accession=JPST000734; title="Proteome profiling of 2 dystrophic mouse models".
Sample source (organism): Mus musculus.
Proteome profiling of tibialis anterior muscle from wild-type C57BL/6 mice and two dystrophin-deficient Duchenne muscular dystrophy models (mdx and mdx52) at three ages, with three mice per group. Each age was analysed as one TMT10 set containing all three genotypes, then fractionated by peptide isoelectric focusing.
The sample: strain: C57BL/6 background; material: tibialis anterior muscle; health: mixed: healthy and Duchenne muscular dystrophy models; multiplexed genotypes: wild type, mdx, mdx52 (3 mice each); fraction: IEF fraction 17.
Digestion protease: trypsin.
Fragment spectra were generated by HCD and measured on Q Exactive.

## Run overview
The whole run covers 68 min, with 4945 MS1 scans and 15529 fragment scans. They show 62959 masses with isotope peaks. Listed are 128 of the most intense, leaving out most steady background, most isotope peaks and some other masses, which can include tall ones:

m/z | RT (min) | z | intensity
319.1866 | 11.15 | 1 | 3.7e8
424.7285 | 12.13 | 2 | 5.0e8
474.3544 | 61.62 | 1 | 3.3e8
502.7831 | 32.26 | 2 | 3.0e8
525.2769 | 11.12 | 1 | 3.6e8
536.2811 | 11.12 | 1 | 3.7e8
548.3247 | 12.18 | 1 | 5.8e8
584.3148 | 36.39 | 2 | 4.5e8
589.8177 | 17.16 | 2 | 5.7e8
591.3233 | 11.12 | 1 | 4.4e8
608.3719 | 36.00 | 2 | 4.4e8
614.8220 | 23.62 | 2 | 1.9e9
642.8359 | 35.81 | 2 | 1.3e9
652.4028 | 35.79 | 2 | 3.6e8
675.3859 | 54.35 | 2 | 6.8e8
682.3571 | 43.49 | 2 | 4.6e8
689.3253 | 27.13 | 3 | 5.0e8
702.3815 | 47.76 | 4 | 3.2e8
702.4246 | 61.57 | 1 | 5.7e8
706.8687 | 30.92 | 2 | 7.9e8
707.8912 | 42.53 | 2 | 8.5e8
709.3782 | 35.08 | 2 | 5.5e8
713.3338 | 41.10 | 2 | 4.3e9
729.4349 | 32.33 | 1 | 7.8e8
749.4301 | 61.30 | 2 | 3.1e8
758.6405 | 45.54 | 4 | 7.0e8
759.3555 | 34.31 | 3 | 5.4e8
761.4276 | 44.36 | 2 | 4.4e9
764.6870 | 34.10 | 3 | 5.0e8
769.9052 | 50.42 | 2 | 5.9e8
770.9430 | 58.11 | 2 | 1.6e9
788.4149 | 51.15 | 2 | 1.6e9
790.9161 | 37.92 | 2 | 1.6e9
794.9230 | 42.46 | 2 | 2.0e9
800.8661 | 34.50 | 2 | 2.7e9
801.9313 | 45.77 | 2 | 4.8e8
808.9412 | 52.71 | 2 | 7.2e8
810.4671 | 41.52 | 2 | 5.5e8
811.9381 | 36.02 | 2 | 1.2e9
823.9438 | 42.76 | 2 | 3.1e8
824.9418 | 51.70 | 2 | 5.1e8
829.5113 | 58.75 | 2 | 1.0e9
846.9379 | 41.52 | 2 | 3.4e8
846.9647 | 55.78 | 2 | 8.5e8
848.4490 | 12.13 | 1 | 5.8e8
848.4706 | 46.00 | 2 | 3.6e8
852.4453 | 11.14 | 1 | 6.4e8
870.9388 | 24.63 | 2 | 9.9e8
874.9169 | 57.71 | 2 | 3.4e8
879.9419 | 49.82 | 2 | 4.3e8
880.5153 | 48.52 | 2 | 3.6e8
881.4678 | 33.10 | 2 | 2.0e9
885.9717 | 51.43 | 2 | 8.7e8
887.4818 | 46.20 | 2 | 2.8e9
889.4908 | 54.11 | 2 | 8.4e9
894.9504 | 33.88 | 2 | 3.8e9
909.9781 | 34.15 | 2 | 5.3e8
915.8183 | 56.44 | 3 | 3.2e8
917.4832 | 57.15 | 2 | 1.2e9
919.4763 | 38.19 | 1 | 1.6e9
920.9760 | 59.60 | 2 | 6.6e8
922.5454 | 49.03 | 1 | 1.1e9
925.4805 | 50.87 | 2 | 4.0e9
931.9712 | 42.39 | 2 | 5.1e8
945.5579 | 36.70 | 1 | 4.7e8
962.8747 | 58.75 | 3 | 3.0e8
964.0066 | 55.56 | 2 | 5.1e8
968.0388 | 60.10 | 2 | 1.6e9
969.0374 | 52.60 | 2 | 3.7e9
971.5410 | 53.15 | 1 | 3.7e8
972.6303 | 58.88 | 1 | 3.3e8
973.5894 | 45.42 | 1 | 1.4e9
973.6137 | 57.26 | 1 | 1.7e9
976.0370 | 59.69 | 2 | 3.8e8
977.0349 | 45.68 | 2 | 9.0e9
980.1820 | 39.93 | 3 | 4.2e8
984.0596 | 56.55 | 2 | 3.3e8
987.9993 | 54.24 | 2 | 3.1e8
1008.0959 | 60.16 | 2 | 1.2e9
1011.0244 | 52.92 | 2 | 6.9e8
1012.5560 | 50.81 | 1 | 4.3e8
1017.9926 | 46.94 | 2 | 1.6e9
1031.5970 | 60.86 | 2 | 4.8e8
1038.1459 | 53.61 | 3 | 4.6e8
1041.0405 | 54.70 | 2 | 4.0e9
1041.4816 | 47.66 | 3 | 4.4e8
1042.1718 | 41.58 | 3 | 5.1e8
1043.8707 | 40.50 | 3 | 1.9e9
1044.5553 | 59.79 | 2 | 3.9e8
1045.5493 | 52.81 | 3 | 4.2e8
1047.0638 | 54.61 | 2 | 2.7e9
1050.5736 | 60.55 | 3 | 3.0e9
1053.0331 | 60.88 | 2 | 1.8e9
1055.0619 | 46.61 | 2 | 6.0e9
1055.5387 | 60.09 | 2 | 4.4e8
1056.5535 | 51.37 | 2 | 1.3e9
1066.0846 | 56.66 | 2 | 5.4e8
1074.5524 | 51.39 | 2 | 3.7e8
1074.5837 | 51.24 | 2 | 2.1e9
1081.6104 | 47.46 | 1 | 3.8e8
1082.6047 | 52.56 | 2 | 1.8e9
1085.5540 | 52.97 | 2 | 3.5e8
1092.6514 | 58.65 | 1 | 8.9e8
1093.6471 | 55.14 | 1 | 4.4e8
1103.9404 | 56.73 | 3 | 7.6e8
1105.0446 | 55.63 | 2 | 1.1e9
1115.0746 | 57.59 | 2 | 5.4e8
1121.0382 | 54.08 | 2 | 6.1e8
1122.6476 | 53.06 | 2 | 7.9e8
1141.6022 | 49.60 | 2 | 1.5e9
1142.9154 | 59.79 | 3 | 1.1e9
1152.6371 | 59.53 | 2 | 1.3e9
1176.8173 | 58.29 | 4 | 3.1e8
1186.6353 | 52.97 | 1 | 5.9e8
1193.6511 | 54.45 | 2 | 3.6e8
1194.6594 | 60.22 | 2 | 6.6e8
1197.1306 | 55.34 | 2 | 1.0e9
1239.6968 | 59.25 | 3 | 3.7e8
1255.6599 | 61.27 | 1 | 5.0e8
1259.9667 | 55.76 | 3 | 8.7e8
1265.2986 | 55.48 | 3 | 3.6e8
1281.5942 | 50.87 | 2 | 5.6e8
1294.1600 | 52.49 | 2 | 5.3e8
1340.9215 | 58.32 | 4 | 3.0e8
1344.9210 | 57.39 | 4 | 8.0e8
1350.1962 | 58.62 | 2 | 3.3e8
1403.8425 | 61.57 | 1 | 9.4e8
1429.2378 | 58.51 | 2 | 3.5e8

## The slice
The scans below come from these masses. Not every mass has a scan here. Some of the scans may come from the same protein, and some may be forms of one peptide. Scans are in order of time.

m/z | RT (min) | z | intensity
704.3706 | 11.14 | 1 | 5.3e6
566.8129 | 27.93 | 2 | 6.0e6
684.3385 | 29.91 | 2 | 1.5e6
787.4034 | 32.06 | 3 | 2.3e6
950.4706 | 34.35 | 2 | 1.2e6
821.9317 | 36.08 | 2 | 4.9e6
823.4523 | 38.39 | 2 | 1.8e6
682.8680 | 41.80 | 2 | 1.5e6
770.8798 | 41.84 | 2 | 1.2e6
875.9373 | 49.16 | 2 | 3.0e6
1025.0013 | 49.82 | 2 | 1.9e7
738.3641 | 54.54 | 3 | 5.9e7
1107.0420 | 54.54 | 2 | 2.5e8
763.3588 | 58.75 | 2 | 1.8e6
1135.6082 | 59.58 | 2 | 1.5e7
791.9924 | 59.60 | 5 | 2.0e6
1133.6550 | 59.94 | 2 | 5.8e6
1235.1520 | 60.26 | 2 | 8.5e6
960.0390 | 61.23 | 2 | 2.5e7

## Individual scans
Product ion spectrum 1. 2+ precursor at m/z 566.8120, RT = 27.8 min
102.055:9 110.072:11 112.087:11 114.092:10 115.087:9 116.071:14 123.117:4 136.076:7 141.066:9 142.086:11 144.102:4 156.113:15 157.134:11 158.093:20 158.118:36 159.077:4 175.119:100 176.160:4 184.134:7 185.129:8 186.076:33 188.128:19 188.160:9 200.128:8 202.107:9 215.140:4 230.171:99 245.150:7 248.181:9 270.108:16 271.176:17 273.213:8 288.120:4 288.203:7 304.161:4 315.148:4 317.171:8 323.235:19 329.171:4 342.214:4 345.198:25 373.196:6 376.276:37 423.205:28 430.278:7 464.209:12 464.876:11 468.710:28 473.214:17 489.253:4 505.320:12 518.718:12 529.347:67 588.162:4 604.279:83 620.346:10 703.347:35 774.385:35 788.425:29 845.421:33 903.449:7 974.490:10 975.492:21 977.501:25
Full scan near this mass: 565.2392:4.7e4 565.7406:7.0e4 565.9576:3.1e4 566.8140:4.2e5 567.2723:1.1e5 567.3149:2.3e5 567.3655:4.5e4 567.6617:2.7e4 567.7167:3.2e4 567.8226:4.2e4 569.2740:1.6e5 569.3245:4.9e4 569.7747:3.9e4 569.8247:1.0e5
Proposed peptide: [+229.1629]-DSGDVAALR (confidence 99%)
From: Signal transducer and activator of transcription 3 (Stat3, P42227)
Peak labels: Imm-R-NH3 = 112.087 | int. AL-CO = 157.134 | y1-NH3 = 158.093 | y1 = 175.119 | int. AL = 185.129 | intact tag = 230.171 | y2-NH3 = 271.176 | y2 = 288.203 | y3-NH3 = 342.214 | b1 = 345.198 | y4 = 430.278 | b3 = 489.253 | y5 = 529.347 | b4 = 604.279 | b5 = 703.347 | b6 = 774.385 | y8 = 788.425 | b7 = 845.421

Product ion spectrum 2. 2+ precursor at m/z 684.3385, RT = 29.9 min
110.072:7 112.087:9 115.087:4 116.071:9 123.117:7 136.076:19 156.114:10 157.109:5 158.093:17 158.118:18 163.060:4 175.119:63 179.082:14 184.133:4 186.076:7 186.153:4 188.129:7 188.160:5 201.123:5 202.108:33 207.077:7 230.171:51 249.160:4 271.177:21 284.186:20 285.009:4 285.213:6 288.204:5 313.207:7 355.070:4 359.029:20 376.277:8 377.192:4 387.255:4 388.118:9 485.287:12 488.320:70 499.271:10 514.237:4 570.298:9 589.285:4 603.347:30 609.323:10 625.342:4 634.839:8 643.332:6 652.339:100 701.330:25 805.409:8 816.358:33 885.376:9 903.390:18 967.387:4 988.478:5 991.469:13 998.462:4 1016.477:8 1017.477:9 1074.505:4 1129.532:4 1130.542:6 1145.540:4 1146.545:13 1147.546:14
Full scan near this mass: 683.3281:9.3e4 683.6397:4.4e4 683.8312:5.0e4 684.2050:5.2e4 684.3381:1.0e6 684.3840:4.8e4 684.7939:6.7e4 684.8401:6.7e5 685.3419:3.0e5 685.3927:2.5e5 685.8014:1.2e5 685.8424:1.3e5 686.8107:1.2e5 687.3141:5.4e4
Proposed peptide: [+229.1629]-M[+15.9949]GESDDSILR (confidence 99%)
From: Small ribosomal subunit protein eS21 (Rps21, Q9CQR2)
Peak labels: Imm-R-NH3 = 112.087 | y1-H2O = 157.109 | y1-NH3 = 158.093 | y1 = 175.119 | intact tag = 230.171 | y2-NH3 = 271.177 | y2 = 288.204 | y4 = 488.320 | b3-CH4SO = 499.271 | y5 = 603.347 | prec-CH4SO^2 = 652.339 | b5-CH4SO = 701.330 | y7 = 805.409 | b6-CH4SO = 816.358 | b7-CH4SO = 903.390 | b7 = 967.387 | y9 = 991.469 | b8-CH4SO = 1016.477 | b8-CH4SO iso1 = 1017.477

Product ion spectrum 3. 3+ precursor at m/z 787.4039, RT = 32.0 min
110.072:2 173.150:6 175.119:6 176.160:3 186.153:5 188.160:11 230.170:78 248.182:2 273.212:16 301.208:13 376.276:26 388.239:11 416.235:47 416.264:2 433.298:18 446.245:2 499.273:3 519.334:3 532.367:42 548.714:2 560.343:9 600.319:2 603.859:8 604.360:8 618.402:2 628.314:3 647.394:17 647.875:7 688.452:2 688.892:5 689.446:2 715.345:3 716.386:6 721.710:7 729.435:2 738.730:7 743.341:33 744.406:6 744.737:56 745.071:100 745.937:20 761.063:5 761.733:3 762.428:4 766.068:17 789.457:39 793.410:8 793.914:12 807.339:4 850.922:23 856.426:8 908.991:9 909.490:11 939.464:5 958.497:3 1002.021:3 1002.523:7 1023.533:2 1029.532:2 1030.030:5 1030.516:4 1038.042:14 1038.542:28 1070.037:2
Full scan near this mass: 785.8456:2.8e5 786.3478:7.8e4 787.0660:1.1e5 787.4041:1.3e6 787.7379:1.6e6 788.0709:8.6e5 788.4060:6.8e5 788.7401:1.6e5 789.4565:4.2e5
Proposed peptide: [+229.1629]-ADM[+15.9949]EDLM[+15.9949]SSK[+229.1629]DDVGK[+229.1629] (confidence 99%)
From: Myosin-10 (Myh10, Q61879)
Peak labels: intact tag = 230.170 | a1 = 273.212 | b1 = 301.208 | y1 = 376.276 | a2 = 388.239 | b2 = 416.235 | y2 = 433.298 | b3-CH4SO = 499.273 | y3 = 532.367 | y6^2 = 560.343 | y7^2 = 603.859 | y7^2 iso1 = 604.360 | b4-CH4SO = 628.314 | y4 = 647.394 | b5-CH4SO = 743.341 | y5-H2O = 744.406 | y5 = 762.428 | prec-CH4SO^3 = 766.068 | b5 = 807.339 | b6-CH4SO = 856.426

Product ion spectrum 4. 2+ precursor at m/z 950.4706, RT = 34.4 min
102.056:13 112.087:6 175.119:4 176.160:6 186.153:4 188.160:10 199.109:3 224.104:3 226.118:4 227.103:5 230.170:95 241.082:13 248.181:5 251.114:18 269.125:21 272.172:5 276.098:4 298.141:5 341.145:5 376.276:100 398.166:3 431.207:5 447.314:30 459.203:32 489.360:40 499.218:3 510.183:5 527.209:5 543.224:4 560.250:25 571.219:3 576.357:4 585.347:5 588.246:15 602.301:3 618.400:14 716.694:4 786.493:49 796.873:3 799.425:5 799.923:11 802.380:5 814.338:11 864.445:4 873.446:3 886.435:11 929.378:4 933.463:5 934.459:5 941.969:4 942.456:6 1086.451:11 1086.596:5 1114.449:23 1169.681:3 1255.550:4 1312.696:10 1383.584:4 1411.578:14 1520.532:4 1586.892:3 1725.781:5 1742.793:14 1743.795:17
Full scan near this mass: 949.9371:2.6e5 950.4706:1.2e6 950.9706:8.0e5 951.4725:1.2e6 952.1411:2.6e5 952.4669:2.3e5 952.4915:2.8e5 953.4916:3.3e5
Proposed peptide: [+42.0106]-MEREPENGEPAEIK[+229.1629] (confidence 99%)
From: Spartin (Spart, Q8R1X6)
Peak labels: Imm-E = 102.056 | Imm-R-NH3 = 112.087 | int. EP-CO = 199.109 | int. EP = 227.103 | intact tag = 230.170 | int. EPA = 298.141 | int. PEN = 341.145 | y1 = 376.276 | int. PENG = 398.166 | a3 = 431.207 | b3 = 459.203 | y2 = 489.360 | int. PENGE = 527.209 | a4 = 560.250 | b4-NH3 = 571.219 | b4 = 588.246 | y3 = 618.400 | y5 = 786.493 | y12^2 = 799.425 | b6 = 814.338 | a9 = 1086.451 | y8 = 1086.596 | b9 = 1114.449 | y10 = 1312.696 | a12 = 1383.584 | b12 = 1411.578

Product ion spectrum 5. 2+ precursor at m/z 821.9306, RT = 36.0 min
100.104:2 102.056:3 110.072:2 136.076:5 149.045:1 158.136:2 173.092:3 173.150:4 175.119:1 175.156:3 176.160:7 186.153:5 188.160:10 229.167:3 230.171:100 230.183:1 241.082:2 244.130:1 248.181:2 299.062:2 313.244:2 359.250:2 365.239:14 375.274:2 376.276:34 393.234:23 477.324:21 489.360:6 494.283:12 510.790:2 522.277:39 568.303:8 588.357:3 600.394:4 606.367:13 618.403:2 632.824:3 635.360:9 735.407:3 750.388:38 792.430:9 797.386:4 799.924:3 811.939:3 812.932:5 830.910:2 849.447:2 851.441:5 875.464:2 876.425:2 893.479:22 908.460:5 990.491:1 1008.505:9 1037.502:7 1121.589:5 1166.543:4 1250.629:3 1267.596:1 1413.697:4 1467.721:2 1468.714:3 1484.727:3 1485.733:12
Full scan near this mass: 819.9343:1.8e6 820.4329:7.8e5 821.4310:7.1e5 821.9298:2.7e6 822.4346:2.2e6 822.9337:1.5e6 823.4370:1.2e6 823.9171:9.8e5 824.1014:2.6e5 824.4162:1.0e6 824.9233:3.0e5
Proposed peptide: [+229.1629]-YEIDTGEETK[+229.1629] (confidence 99%)
From: Heat shock 70 kDa protein 14 (Hspa14, Q99M31)
Peak labels: Imm-E = 102.056 | Imm-Y = 136.076 | intact tag = 230.171 | y1-NH3 = 359.250 | a1 = 365.239 | y1 = 376.276 | b1 = 393.234 | y2 = 477.324 | a2 = 494.283 | b2 = 522.277 | y3-H2O = 588.357 | y3 = 606.367 | b3 = 635.360 | y4 = 735.407 | b4 = 750.388 | y5 = 792.430 | prec-H2O^2 = 812.932 | b5 = 851.441 | y6-H2O = 875.464 | y6 = 893.479 | b6 = 908.460 | y7-H2O = 990.491 | y7 = 1008.505 | b7 = 1037.502 | y8 = 1121.589 | b8 = 1166.543 | y9 = 1250.629 | b9 = 1267.596

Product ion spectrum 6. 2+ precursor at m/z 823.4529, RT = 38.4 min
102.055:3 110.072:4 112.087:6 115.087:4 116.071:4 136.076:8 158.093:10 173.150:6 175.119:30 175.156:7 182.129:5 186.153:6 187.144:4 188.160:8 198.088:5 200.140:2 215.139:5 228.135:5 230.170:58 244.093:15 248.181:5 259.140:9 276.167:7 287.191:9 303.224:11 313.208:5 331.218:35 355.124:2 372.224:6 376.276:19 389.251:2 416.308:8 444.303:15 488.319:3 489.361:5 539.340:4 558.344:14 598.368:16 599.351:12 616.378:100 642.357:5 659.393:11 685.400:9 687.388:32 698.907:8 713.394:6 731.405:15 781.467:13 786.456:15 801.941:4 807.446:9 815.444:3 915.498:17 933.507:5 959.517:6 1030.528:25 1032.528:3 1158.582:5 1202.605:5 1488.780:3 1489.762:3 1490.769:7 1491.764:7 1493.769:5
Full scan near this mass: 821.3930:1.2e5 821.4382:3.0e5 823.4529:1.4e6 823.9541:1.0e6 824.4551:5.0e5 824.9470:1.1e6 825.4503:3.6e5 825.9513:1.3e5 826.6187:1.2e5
Proposed peptide: [+229.1629]-TINEVEN[+0.9840]QVLTR (confidence 99%)
From: Alpha-actinin-3 (Actn3, O88990)
Peak labels: Imm-E = 102.055 | Imm-R-NH3 = 112.087 | y1-NH3 = 158.093 | y1 = 175.119 | int. LT-CO = 187.144 | int. IN-CO = 200.140 | int. LT = 215.139 | int. IN = 228.135 | intact tag = 230.170 | int. NE = 244.093 | y2-NH3 = 259.140 | y2 = 276.167 | a1 = 303.224 | b1 = 331.218 | y3-NH3 = 372.224 | y3 = 389.251 | a2 = 416.308 | b2 = 444.303 | y4 = 488.319 | b3 = 558.344 | y5-H2O = 598.368 | y5-NH3 = 599.351 | y5 = 616.378 | a4 = 659.393 | b4 = 687.388 | y6-H2O = 713.394 | y6 = 731.405 | b5 = 786.456 | b6 = 915.498 | y8 = 959.517 | b7 = 1030.528 | b8 = 1158.582 | y10 = 1202.605

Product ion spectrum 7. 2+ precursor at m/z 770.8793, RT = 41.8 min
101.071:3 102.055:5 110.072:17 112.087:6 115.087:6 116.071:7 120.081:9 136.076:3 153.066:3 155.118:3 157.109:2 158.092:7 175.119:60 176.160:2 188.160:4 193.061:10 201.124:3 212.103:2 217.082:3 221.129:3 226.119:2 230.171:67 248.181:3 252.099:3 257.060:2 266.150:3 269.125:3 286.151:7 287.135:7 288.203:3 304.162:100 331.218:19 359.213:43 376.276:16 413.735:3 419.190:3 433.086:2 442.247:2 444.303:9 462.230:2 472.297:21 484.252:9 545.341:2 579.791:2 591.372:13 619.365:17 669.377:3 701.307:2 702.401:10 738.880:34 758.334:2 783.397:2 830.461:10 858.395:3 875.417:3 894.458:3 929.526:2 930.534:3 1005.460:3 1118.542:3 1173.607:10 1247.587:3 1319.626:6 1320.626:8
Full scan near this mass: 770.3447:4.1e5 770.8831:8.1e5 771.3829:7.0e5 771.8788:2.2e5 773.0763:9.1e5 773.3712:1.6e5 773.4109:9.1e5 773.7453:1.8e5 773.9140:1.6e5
Proposed peptide: [+229.1629]-EIFM[+15.9949]QVEDER (confidence 85%)
From: Myosin-10 (Myh10, Q61879)
Peak labels: Imm-Q = 101.071 | Imm-E = 102.055 | Imm-R-NH3 = 112.087 | Imm-F = 120.081 | y1-H2O = 157.109 | y1-NH3 = 158.092 | y1 = 175.119 | intact tag = 230.171 | y2-H2O = 286.151 | y2-NH3 = 287.135 | y2 = 304.162 | a1 = 331.218 | b1 = 359.213 | y3 = 419.190 | a2 = 444.303 | b2 = 472.297 | a3 = 591.372 | b3 = 619.365 | b4-CH4SO = 702.401 | prec-CH4SO^2 = 738.880 | y6-NH3 = 758.334 | b5-CH4SO = 830.461 | y7-CH4SO = 858.395 | b5 = 894.458 | b6-CH4SO = 929.526 | y8-CH4SO = 1005.460 | y9-CH4SO = 1118.542

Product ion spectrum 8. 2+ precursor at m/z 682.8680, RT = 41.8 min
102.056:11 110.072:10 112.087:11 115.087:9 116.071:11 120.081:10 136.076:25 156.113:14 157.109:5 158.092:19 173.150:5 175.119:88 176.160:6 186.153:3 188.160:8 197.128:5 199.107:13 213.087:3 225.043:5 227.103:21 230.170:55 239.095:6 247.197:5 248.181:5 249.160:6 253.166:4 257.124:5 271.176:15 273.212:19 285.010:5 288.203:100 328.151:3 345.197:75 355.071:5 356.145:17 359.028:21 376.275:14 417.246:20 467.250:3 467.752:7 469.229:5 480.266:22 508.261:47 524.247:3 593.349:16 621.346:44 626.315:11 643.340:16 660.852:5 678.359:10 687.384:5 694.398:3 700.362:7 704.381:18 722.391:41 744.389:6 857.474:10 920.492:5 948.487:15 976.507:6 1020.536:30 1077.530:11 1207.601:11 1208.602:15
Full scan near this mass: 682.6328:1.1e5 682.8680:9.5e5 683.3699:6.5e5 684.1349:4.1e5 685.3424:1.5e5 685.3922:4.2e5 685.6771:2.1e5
Proposed peptide: [+229.1629]-N[+0.9840]YITPEELR (confidence 99%)
From: Alpha-actinin-3 (Actn3, O88990)
Peak labels: Imm-E = 102.056 | Imm-R-NH3 = 112.087 | Imm-Y = 136.076 | y1-H2O = 157.109 | y1-NH3 = 158.092 | y1 = 175.119 | int. TP = 199.107 | int. PE = 227.103 | intact tag = 230.170 | y2-NH3 = 271.176 | y2 = 288.203 | int. TPE = 328.151 | b1 = 345.197 | int. PEE = 356.145 | y3 = 417.246 | int. PEEL = 469.229 | a2 = 480.266 | b2 = 508.261 | a3 = 593.349 | b3 = 621.346 | y5-NH3 = 626.315 | y5 = 643.340 | a4 = 694.398 | b4-H2O = 704.381 | b4 = 722.391 | y6 = 744.389 | y7 = 857.474 | a6 = 920.492 | b6 = 948.487 | y8 = 1020.536 | b7 = 1077.530

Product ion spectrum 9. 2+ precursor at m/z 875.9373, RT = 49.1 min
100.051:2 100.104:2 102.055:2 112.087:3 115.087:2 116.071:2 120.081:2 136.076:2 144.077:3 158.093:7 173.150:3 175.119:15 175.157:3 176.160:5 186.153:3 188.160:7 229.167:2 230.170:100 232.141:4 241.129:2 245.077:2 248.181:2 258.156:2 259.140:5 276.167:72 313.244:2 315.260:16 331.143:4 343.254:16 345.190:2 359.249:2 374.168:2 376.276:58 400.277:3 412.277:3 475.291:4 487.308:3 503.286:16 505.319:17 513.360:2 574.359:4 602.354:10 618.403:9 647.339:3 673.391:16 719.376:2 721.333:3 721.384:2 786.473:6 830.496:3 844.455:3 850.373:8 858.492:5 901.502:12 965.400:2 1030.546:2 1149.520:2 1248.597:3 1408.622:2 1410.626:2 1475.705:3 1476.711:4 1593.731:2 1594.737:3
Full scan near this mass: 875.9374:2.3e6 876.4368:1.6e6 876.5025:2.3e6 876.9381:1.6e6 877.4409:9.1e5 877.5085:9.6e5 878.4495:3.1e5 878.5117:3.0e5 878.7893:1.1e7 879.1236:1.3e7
Proposed peptide: [+229.1629]-IC[+57.0215]VAIDEC[+57.0215]GLDTR (confidence 99%)
From: Stabilin-1 (Stab1, Q8R4Y4)
Peak labels: Imm-E = 102.055 | Imm-R-NH3 = 112.087 | y1-NH3 = 158.093 | y1 = 175.119 | intact tag = 230.170 | int. DE = 245.077 | y2-H2O = 258.156 | y2-NH3 = 259.140 | y2 = 276.167 | a1 = 315.260 | int. C[+57.0215]VA = 331.143 | b1 = 343.254 | y3-NH3 = 374.168 | a2 = 475.291 | b2 = 503.286 | a3 = 574.359 | b3 = 602.354 | b4 = 673.391 | y6 = 721.333 | b5 = 786.473 | y7 = 850.373 | b6 = 901.502 | y8 = 965.400 | b7 = 1030.546 | y10 = 1149.520 | y11 = 1248.597 | y12 = 1408.622 | b11 = 1475.705 | b11 iso1 = 1476.711

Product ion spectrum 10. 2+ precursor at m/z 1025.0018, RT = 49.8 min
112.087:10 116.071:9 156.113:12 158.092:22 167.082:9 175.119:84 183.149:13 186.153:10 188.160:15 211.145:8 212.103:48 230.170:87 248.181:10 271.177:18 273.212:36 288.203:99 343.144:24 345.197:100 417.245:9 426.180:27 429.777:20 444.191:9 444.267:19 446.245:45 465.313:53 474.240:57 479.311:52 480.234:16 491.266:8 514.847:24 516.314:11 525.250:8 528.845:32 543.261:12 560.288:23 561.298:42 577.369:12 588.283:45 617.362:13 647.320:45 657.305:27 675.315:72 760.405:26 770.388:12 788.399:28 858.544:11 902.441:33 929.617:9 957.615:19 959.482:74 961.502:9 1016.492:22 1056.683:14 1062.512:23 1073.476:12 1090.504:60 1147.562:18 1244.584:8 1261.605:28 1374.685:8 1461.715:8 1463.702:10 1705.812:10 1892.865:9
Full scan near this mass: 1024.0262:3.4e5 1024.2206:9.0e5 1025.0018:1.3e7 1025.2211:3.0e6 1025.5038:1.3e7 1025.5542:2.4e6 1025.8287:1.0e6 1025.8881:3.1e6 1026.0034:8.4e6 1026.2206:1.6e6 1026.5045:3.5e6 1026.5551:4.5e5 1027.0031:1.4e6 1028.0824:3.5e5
Proposed peptide: [+229.1629]-DENSINGMPNMTVELR (confidence 99%)
From: Glycogen debranching enzyme (Agl, F8VPN4)
Peak labels: Imm-R-NH3 = 112.087 | y1-NH3 = 158.092 | y1 = 175.119 | int. PN = 212.103 | intact tag = 230.170 | y2-NH3 = 271.177 | y2 = 288.203 | int. MPN = 343.144 | b1 = 345.197 | y3 = 417.245 | int. PNMT = 444.191 | a2 = 446.245 | b2 = 474.240 | y4 = 516.314 | int. PNMTV = 543.261 | a3 = 560.288 | b3 = 588.283 | y5 = 617.362 | a4 = 647.320 | b4-H2O = 657.305 | b4 = 675.315 | a5 = 760.405 | b5-H2O = 770.388 | b5 = 788.399 | b6 = 902.441 | prec-NH3^2 = 1016.492 | a8 = 1062.512 | b8-NH3 = 1073.476 | b8 = 1090.504 | y10 = 1147.562 | y11-NH3 = 1244.584 | y11 = 1261.605 | y12 = 1374.685 | y13 = 1461.715

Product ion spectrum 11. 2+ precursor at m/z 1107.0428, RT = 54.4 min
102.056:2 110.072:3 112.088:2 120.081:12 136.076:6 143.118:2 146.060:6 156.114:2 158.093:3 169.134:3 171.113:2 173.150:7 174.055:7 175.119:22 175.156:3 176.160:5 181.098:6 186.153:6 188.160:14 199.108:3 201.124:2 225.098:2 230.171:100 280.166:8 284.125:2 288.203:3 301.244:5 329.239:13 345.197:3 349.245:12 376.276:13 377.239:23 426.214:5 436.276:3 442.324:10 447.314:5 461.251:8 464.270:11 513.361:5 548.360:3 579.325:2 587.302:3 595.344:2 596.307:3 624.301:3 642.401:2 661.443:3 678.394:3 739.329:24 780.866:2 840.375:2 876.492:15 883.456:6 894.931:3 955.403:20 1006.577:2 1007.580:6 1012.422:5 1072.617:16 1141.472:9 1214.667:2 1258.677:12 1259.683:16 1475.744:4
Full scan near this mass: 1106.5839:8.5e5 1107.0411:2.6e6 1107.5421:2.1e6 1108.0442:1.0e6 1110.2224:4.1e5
Proposed peptide: [+229.1629]-FSC[+57.0215]DTDGEPVPTVTW[+3.9949]LR (confidence 90%)
From: Titin (Ttn, A2ASS6)
Peak labels: Imm-E = 102.056 | Imm-R-NH3 = 112.088 | Imm-F = 120.081 | y1-NH3 = 158.093 | int. PT-CO = 171.113 | y1 = 175.119 | int. PT-H2O = 181.098 | int. PT = 199.108 | int. TV = 201.124 | intact tag = 230.171 | int. GEP = 284.125 | y2 = 288.203 | a1 = 349.245 | b1 = 377.239 | a2 = 436.276 | y3-NH3 = 461.251 | b2 = 464.270 | y4 = 579.325 | int. PVPTVT = 595.344 | a3 = 596.307 | b3 = 624.301 | y5 = 678.394 | b4 = 739.329 | b5 = 840.375 | y7 = 876.492 | b6 = 955.403 | b7 = 1012.422 | y9 = 1072.617 | b8 = 1141.472 | y11 = 1258.677 | y11 iso1 = 1259.683

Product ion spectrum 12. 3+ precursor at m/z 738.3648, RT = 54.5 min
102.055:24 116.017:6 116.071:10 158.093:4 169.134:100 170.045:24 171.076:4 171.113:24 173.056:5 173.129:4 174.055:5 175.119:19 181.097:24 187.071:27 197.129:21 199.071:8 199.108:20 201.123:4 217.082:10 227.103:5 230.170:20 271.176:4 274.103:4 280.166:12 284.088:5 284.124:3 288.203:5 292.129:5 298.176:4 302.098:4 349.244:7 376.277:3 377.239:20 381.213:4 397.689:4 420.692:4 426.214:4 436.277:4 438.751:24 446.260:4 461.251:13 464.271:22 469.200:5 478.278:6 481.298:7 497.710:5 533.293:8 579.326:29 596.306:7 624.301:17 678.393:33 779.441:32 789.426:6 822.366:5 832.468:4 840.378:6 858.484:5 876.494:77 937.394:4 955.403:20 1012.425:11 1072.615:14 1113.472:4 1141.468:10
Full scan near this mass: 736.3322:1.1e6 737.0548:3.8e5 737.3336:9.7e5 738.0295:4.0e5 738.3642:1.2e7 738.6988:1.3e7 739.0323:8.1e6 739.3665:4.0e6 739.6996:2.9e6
Same neutral mass as scan 11, in a different charge state and at about the same time. Shared peaks include that scan's b7, b8, y1, y2, y4, y5, y7 and y9.
Proposed peptide: [+229.1629]-FSC[+57.0215]DTDGEPVPTVTW[+3.9949]LR (confidence 90%)
From: Titin (Ttn, A2ASS6)
Peak labels: Imm-E = 102.055 | y1-NH3 = 158.093 | int. PV-CO = 169.134 | int. PT-CO = 171.113 | int. DG = 173.056 | int. TV-CO = 173.129 | y1 = 175.119 | int. PT-H2O = 181.097 | int. GE = 187.071 | int. PV = 197.129 | int. DT-H2O = 199.071 | int. PT = 199.108 | int. TV = 201.123 | int. DT = 217.082 | int. EP = 227.103 | intact tag = 230.170 | y2-NH3 = 271.176 | int. TDG = 274.103 | int. VPT-H2O = 280.166 | int. DGE-H2O = 284.088 | int. GEP = 284.124 | y2 = 288.203 | int. TW[+3.9949] = 292.129 | int. VPT = 298.176 | int. DGE = 302.098 | a1 = 349.244 | b1 = 377.239 | a2 = 436.277 | y7^2 = 438.751 | b2-H2O = 446.260 | y3-NH3 = 461.251 | b2 = 464.271 | y3 = 478.278 | y4 = 579.326 | a3 = 596.306 | b3 = 624.301 | y5 = 678.393 | y6 = 779.441 | b5-H2O = 822.366 | b5 = 840.378 | y7-H2O = 858.484 | y7 = 876.494 | b6-H2O = 937.394 | b6 = 955.403 | b7 = 1012.425 | y9 = 1072.615 | a8 = 1113.472 | b8 = 1141.468

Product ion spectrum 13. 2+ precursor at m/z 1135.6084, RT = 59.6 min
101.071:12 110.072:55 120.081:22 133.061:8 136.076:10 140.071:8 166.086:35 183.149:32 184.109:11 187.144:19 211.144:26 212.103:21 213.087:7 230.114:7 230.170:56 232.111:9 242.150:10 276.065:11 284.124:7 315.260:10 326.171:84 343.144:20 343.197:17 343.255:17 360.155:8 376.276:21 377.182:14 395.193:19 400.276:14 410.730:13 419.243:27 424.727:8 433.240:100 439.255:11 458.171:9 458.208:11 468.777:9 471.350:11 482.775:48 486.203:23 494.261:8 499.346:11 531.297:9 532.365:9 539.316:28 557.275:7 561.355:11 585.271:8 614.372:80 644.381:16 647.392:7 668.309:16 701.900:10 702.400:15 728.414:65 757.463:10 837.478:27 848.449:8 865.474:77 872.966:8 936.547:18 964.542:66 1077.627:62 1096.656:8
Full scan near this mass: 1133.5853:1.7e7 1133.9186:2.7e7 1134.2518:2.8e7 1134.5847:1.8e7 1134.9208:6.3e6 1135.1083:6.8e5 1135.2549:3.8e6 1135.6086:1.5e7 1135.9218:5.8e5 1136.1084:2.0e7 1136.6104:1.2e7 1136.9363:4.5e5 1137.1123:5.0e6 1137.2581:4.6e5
Proposed peptide: [+229.1629]-IGVDNHVLPLDC[+57.0215]VTLQTF (confidence 99%)
From: Glycogen debranching enzyme (Agl, F8VPN4)
Peak labels: Imm-Q = 101.071 | Imm-H = 110.072 | Imm-F = 120.081 | y1 = 166.086 | int. LP-CO = 183.149 | int. LP = 211.144 | int. QT-H2O = 212.103 | int. QT = 230.114 | intact tag = 230.170 | int. LQ = 242.150 | int. DC[+57.0215] = 276.065 | a1 = 315.260 | int. PLD = 326.171 | int. TLQ = 343.197 | b1 = 343.255 | y3-H2O = 377.182 | y3 = 395.193 | b2 = 400.276 | int. LPLD = 439.255 | a3 = 471.350 | int. PLDC[+57.0215] = 486.203 | b3 = 499.346 | int. PLDC[+57.0215]V = 585.271 | b4 = 614.372 | b10^2 = 644.381 | b11^2 = 701.900 | b11^2 iso1 = 702.400 | b5 = 728.414 | a6 = 837.478 | b6-NH3 = 848.449 | b6 = 865.474 | b14-H2O^2 = 872.966 | a7 = 936.547 | b7 = 964.542 | b8 = 1077.627

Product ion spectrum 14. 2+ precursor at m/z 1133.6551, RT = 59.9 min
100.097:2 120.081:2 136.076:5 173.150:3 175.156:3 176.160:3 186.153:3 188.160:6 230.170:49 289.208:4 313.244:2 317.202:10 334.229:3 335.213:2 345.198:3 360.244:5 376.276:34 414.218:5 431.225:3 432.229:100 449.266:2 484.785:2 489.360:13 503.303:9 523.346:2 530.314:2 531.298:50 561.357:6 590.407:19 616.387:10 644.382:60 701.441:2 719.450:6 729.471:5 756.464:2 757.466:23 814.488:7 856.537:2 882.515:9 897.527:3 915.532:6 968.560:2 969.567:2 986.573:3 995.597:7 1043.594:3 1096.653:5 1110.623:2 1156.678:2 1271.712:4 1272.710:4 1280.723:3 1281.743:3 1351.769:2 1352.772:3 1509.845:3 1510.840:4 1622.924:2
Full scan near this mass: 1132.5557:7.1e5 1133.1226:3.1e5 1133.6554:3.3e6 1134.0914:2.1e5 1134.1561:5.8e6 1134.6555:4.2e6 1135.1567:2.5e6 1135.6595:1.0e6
Proposed peptide: [+229.1629]-SDVLLGTAGLDIYETLK[+229.1629] (confidence 99%)
From: E3 ubiquitin-protein ligase Itchy (Itch, Q8C863)
Peak labels: Imm-Y = 136.076 | intact tag = 230.170 | a1 = 289.208 | b1 = 317.202 | y1 = 376.276 | b2-H2O = 414.218 | b2 = 432.229 | y2 = 489.360 | a3 = 503.303 | b3 = 531.298 | y3 = 590.407 | a4 = 616.387 | b4 = 644.382 | y4-H2O = 701.441 | y4 = 719.450 | a5 = 729.471 | b5 = 757.466 | b6 = 814.488 | y5 = 882.515 | b7-H2O = 897.527 | b7 = 915.532 | b8-H2O = 968.560 | b8-H2O iso1 = 969.567 | b8 = 986.573 | y6 = 995.597 | b9 = 1043.594 | y7 = 1110.623 | b10 = 1156.678 | b11 = 1271.712 | b11 iso1 = 1272.710 | y9 = 1280.723 | y10 = 1351.769 | y10 iso1 = 1352.772 | y12 = 1509.845 | y12 iso1 = 1510.840 | y13 = 1622.924

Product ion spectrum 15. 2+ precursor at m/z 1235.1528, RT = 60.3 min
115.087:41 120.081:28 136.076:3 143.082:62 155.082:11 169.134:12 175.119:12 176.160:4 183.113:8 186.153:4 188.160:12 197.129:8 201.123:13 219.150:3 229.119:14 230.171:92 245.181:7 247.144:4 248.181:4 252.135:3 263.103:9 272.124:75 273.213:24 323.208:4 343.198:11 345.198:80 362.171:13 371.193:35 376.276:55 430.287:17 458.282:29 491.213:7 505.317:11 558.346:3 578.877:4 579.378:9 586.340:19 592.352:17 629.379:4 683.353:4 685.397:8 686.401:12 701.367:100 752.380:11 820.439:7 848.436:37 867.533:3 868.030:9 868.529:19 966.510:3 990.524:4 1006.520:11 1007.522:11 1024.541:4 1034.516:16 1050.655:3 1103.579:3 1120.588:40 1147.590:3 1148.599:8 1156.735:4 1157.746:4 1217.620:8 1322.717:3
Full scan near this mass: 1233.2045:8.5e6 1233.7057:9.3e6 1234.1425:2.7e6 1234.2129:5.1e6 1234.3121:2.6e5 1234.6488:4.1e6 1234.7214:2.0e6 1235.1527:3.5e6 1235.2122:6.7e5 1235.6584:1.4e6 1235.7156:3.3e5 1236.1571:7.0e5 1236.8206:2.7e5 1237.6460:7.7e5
Proposed peptide: [+229.1629]-DIQDFWISLPGTLC[+57.0215]SEK[+229.1629] picked at isotope +2 (confidence 99%)
From: Glypican-1 (Gpc1, Q9QZF2)
Peak labels: Imm-F = 120.081 | int. PG = 155.082 | int. IS-H2O = 183.113 | int. IS = 201.123 | intact tag = 230.171 | int. DF = 263.103 | b1 = 345.198 | y1 = 376.276 | a2 = 430.287 | b2 = 458.282 | y2 = 505.317 | a3 = 558.346 | b3 = 586.340 | y3 = 592.352 | b4-H2O = 683.353 | b4 = 701.367 | y4 = 752.380 | a5 = 820.439 | b5 = 848.436 | y6 = 966.510 | a6 = 1006.520 | a6 iso1 = 1007.522 | b6 = 1034.516 | y8 = 1120.588 | b7 = 1147.590 | b7 iso1 = 1148.599

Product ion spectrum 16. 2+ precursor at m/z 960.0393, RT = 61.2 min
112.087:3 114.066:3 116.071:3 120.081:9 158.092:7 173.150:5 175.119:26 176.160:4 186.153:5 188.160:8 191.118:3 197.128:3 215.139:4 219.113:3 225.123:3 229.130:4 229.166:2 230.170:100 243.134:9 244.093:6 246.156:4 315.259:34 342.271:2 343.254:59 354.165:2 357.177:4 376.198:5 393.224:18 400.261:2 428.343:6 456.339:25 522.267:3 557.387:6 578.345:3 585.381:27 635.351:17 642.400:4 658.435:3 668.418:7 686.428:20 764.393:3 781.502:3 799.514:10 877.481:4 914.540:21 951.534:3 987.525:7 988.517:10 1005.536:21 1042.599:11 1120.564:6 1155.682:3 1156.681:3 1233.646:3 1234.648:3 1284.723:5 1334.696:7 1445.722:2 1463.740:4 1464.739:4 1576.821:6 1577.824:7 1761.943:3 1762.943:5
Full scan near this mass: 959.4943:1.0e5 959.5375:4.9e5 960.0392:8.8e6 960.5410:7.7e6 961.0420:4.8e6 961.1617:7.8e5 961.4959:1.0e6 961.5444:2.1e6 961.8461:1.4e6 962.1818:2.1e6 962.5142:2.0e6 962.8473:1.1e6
Proposed peptide: [+229.1629]-LLETIDQLQ[+0.9840]LEFAR (confidence 99%)
From: Alpha-actinin-3 (Actn3, O88990)
Peak labels: Imm-R-NH3 = 112.087 | Imm-F = 120.081 | y1-NH3 = 158.092 | y1 = 175.119 | int. FA-CO = 191.118 | int. TI-H2O = 197.128 | int. TI = 215.139 | int. FA = 219.113 | int. LE-H2O = 225.123 | y2-NH3 = 229.130 | intact tag = 230.170 | int. LE = 243.134 | int. DQ = 244.093 | y2 = 246.156 | a1 = 315.259 | b1 = 343.254 | int. IDQ = 357.177 | y3-NH3 = 376.198 | y3 = 393.224 | a2 = 428.343 | b2 = 456.339 | y4 = 522.267 | a3 = 557.387 | b3 = 585.381 | y5 = 635.351 | a4 = 658.435 | b4-H2O = 668.418 | b4 = 686.428 | y6 = 764.393 | b5-H2O = 781.502 | b5 = 799.514 | y7 = 877.481 | b6 = 914.540 | y8-H2O = 987.525 | y8-NH3 = 988.517 | y8 = 1005.536 | b7 = 1042.599 | y9 = 1120.564 | b8 = 1155.682 | b8 iso1 = 1156.681 | y10 = 1233.646 | y10 iso1 = 1234.648 | b9 = 1284.723 | y11 = 1334.696 | y12-H2O = 1445.722 | y12 = 1463.740 | y12 iso1 = 1464.739 | y13 = 1576.821 | y13 iso1 = 1577.824

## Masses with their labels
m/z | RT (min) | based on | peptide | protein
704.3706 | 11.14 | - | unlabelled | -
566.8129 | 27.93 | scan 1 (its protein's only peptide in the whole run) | [+229.1629]-DSGDVAALR | Stat3 (rests on one peptide)
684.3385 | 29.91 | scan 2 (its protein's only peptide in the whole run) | [+229.1629]-M[+15.9949]GESDDSILR | Rps21 (rests on one peptide)
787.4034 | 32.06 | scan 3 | [+229.1629]-ADM[+15.9949]EDLM[+15.9949]SSK[+229.1629]DDVGK[+229.1629] | Myh10
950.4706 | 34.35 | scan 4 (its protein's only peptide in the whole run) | [+42.0106]-MEREPENGEPAEIK[+229.1629] | Spart (rests on one peptide)
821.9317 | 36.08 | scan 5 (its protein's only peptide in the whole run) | [+229.1629]-YEIDTGEETK[+229.1629] | Hspa14 (rests on one peptide)
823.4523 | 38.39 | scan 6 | [+229.1629]-TINEVEN[+0.9840]QVLTR | Actn3
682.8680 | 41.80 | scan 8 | [+229.1629]-N[+0.9840]YITPEELR | Actn3
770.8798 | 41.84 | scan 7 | [+229.1629]-EIFM[+15.9949]QVEDER | Myh10
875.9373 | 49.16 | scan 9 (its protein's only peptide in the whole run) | [+229.1629]-IC[+57.0215]VAIDEC[+57.0215]GLDTR | Stab1 (rests on one peptide)
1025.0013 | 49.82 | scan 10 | [+229.1629]-DENSINGMPNMTVELR | Agl
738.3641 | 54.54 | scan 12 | [+229.1629]-FSC[+57.0215]DTDGEPVPTVTW[+3.9949]LR | Ttn
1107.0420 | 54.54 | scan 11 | [+229.1629]-FSC[+57.0215]DTDGEPVPTVTW[+3.9949]LR | Ttn
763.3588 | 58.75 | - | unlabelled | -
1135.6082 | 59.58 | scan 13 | [+229.1629]-IGVDNHVLPLDC[+57.0215]VTLQTF | Agl
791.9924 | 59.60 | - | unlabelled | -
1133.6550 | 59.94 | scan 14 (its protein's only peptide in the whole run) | [+229.1629]-SDVLLGTAGLDIYETLK[+229.1629] | Itch (rests on one peptide)
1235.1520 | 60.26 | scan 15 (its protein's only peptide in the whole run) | [+229.1629]-DIQDFWISLPGTLC[+57.0215]SEK[+229.1629] picked at isotope +2 | Gpc1 (rests on one peptide)
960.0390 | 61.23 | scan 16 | [+229.1629]-LLETIDQLQ[+0.9840]LEFAR | Actn3

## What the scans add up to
- Scans 3 and 7: 2 peptides of Myosin-10 (Myh10, Q61879). These scans cover residues 1511-1525 and 1853-1862 of its 1976 residues.
- Scans 6, 8 and 16: 3 peptides of Alpha-actinin-3 (Actn3, O88990). These scans cover residues 516-529, 740-751 and 849-857 of its 900 residues.
- Scans 10 and 13: 2 peptides of Glycogen debranching enzyme (Agl, F8VPN4). These scans cover residues 115-132 and 792-807 of its 1532 residues.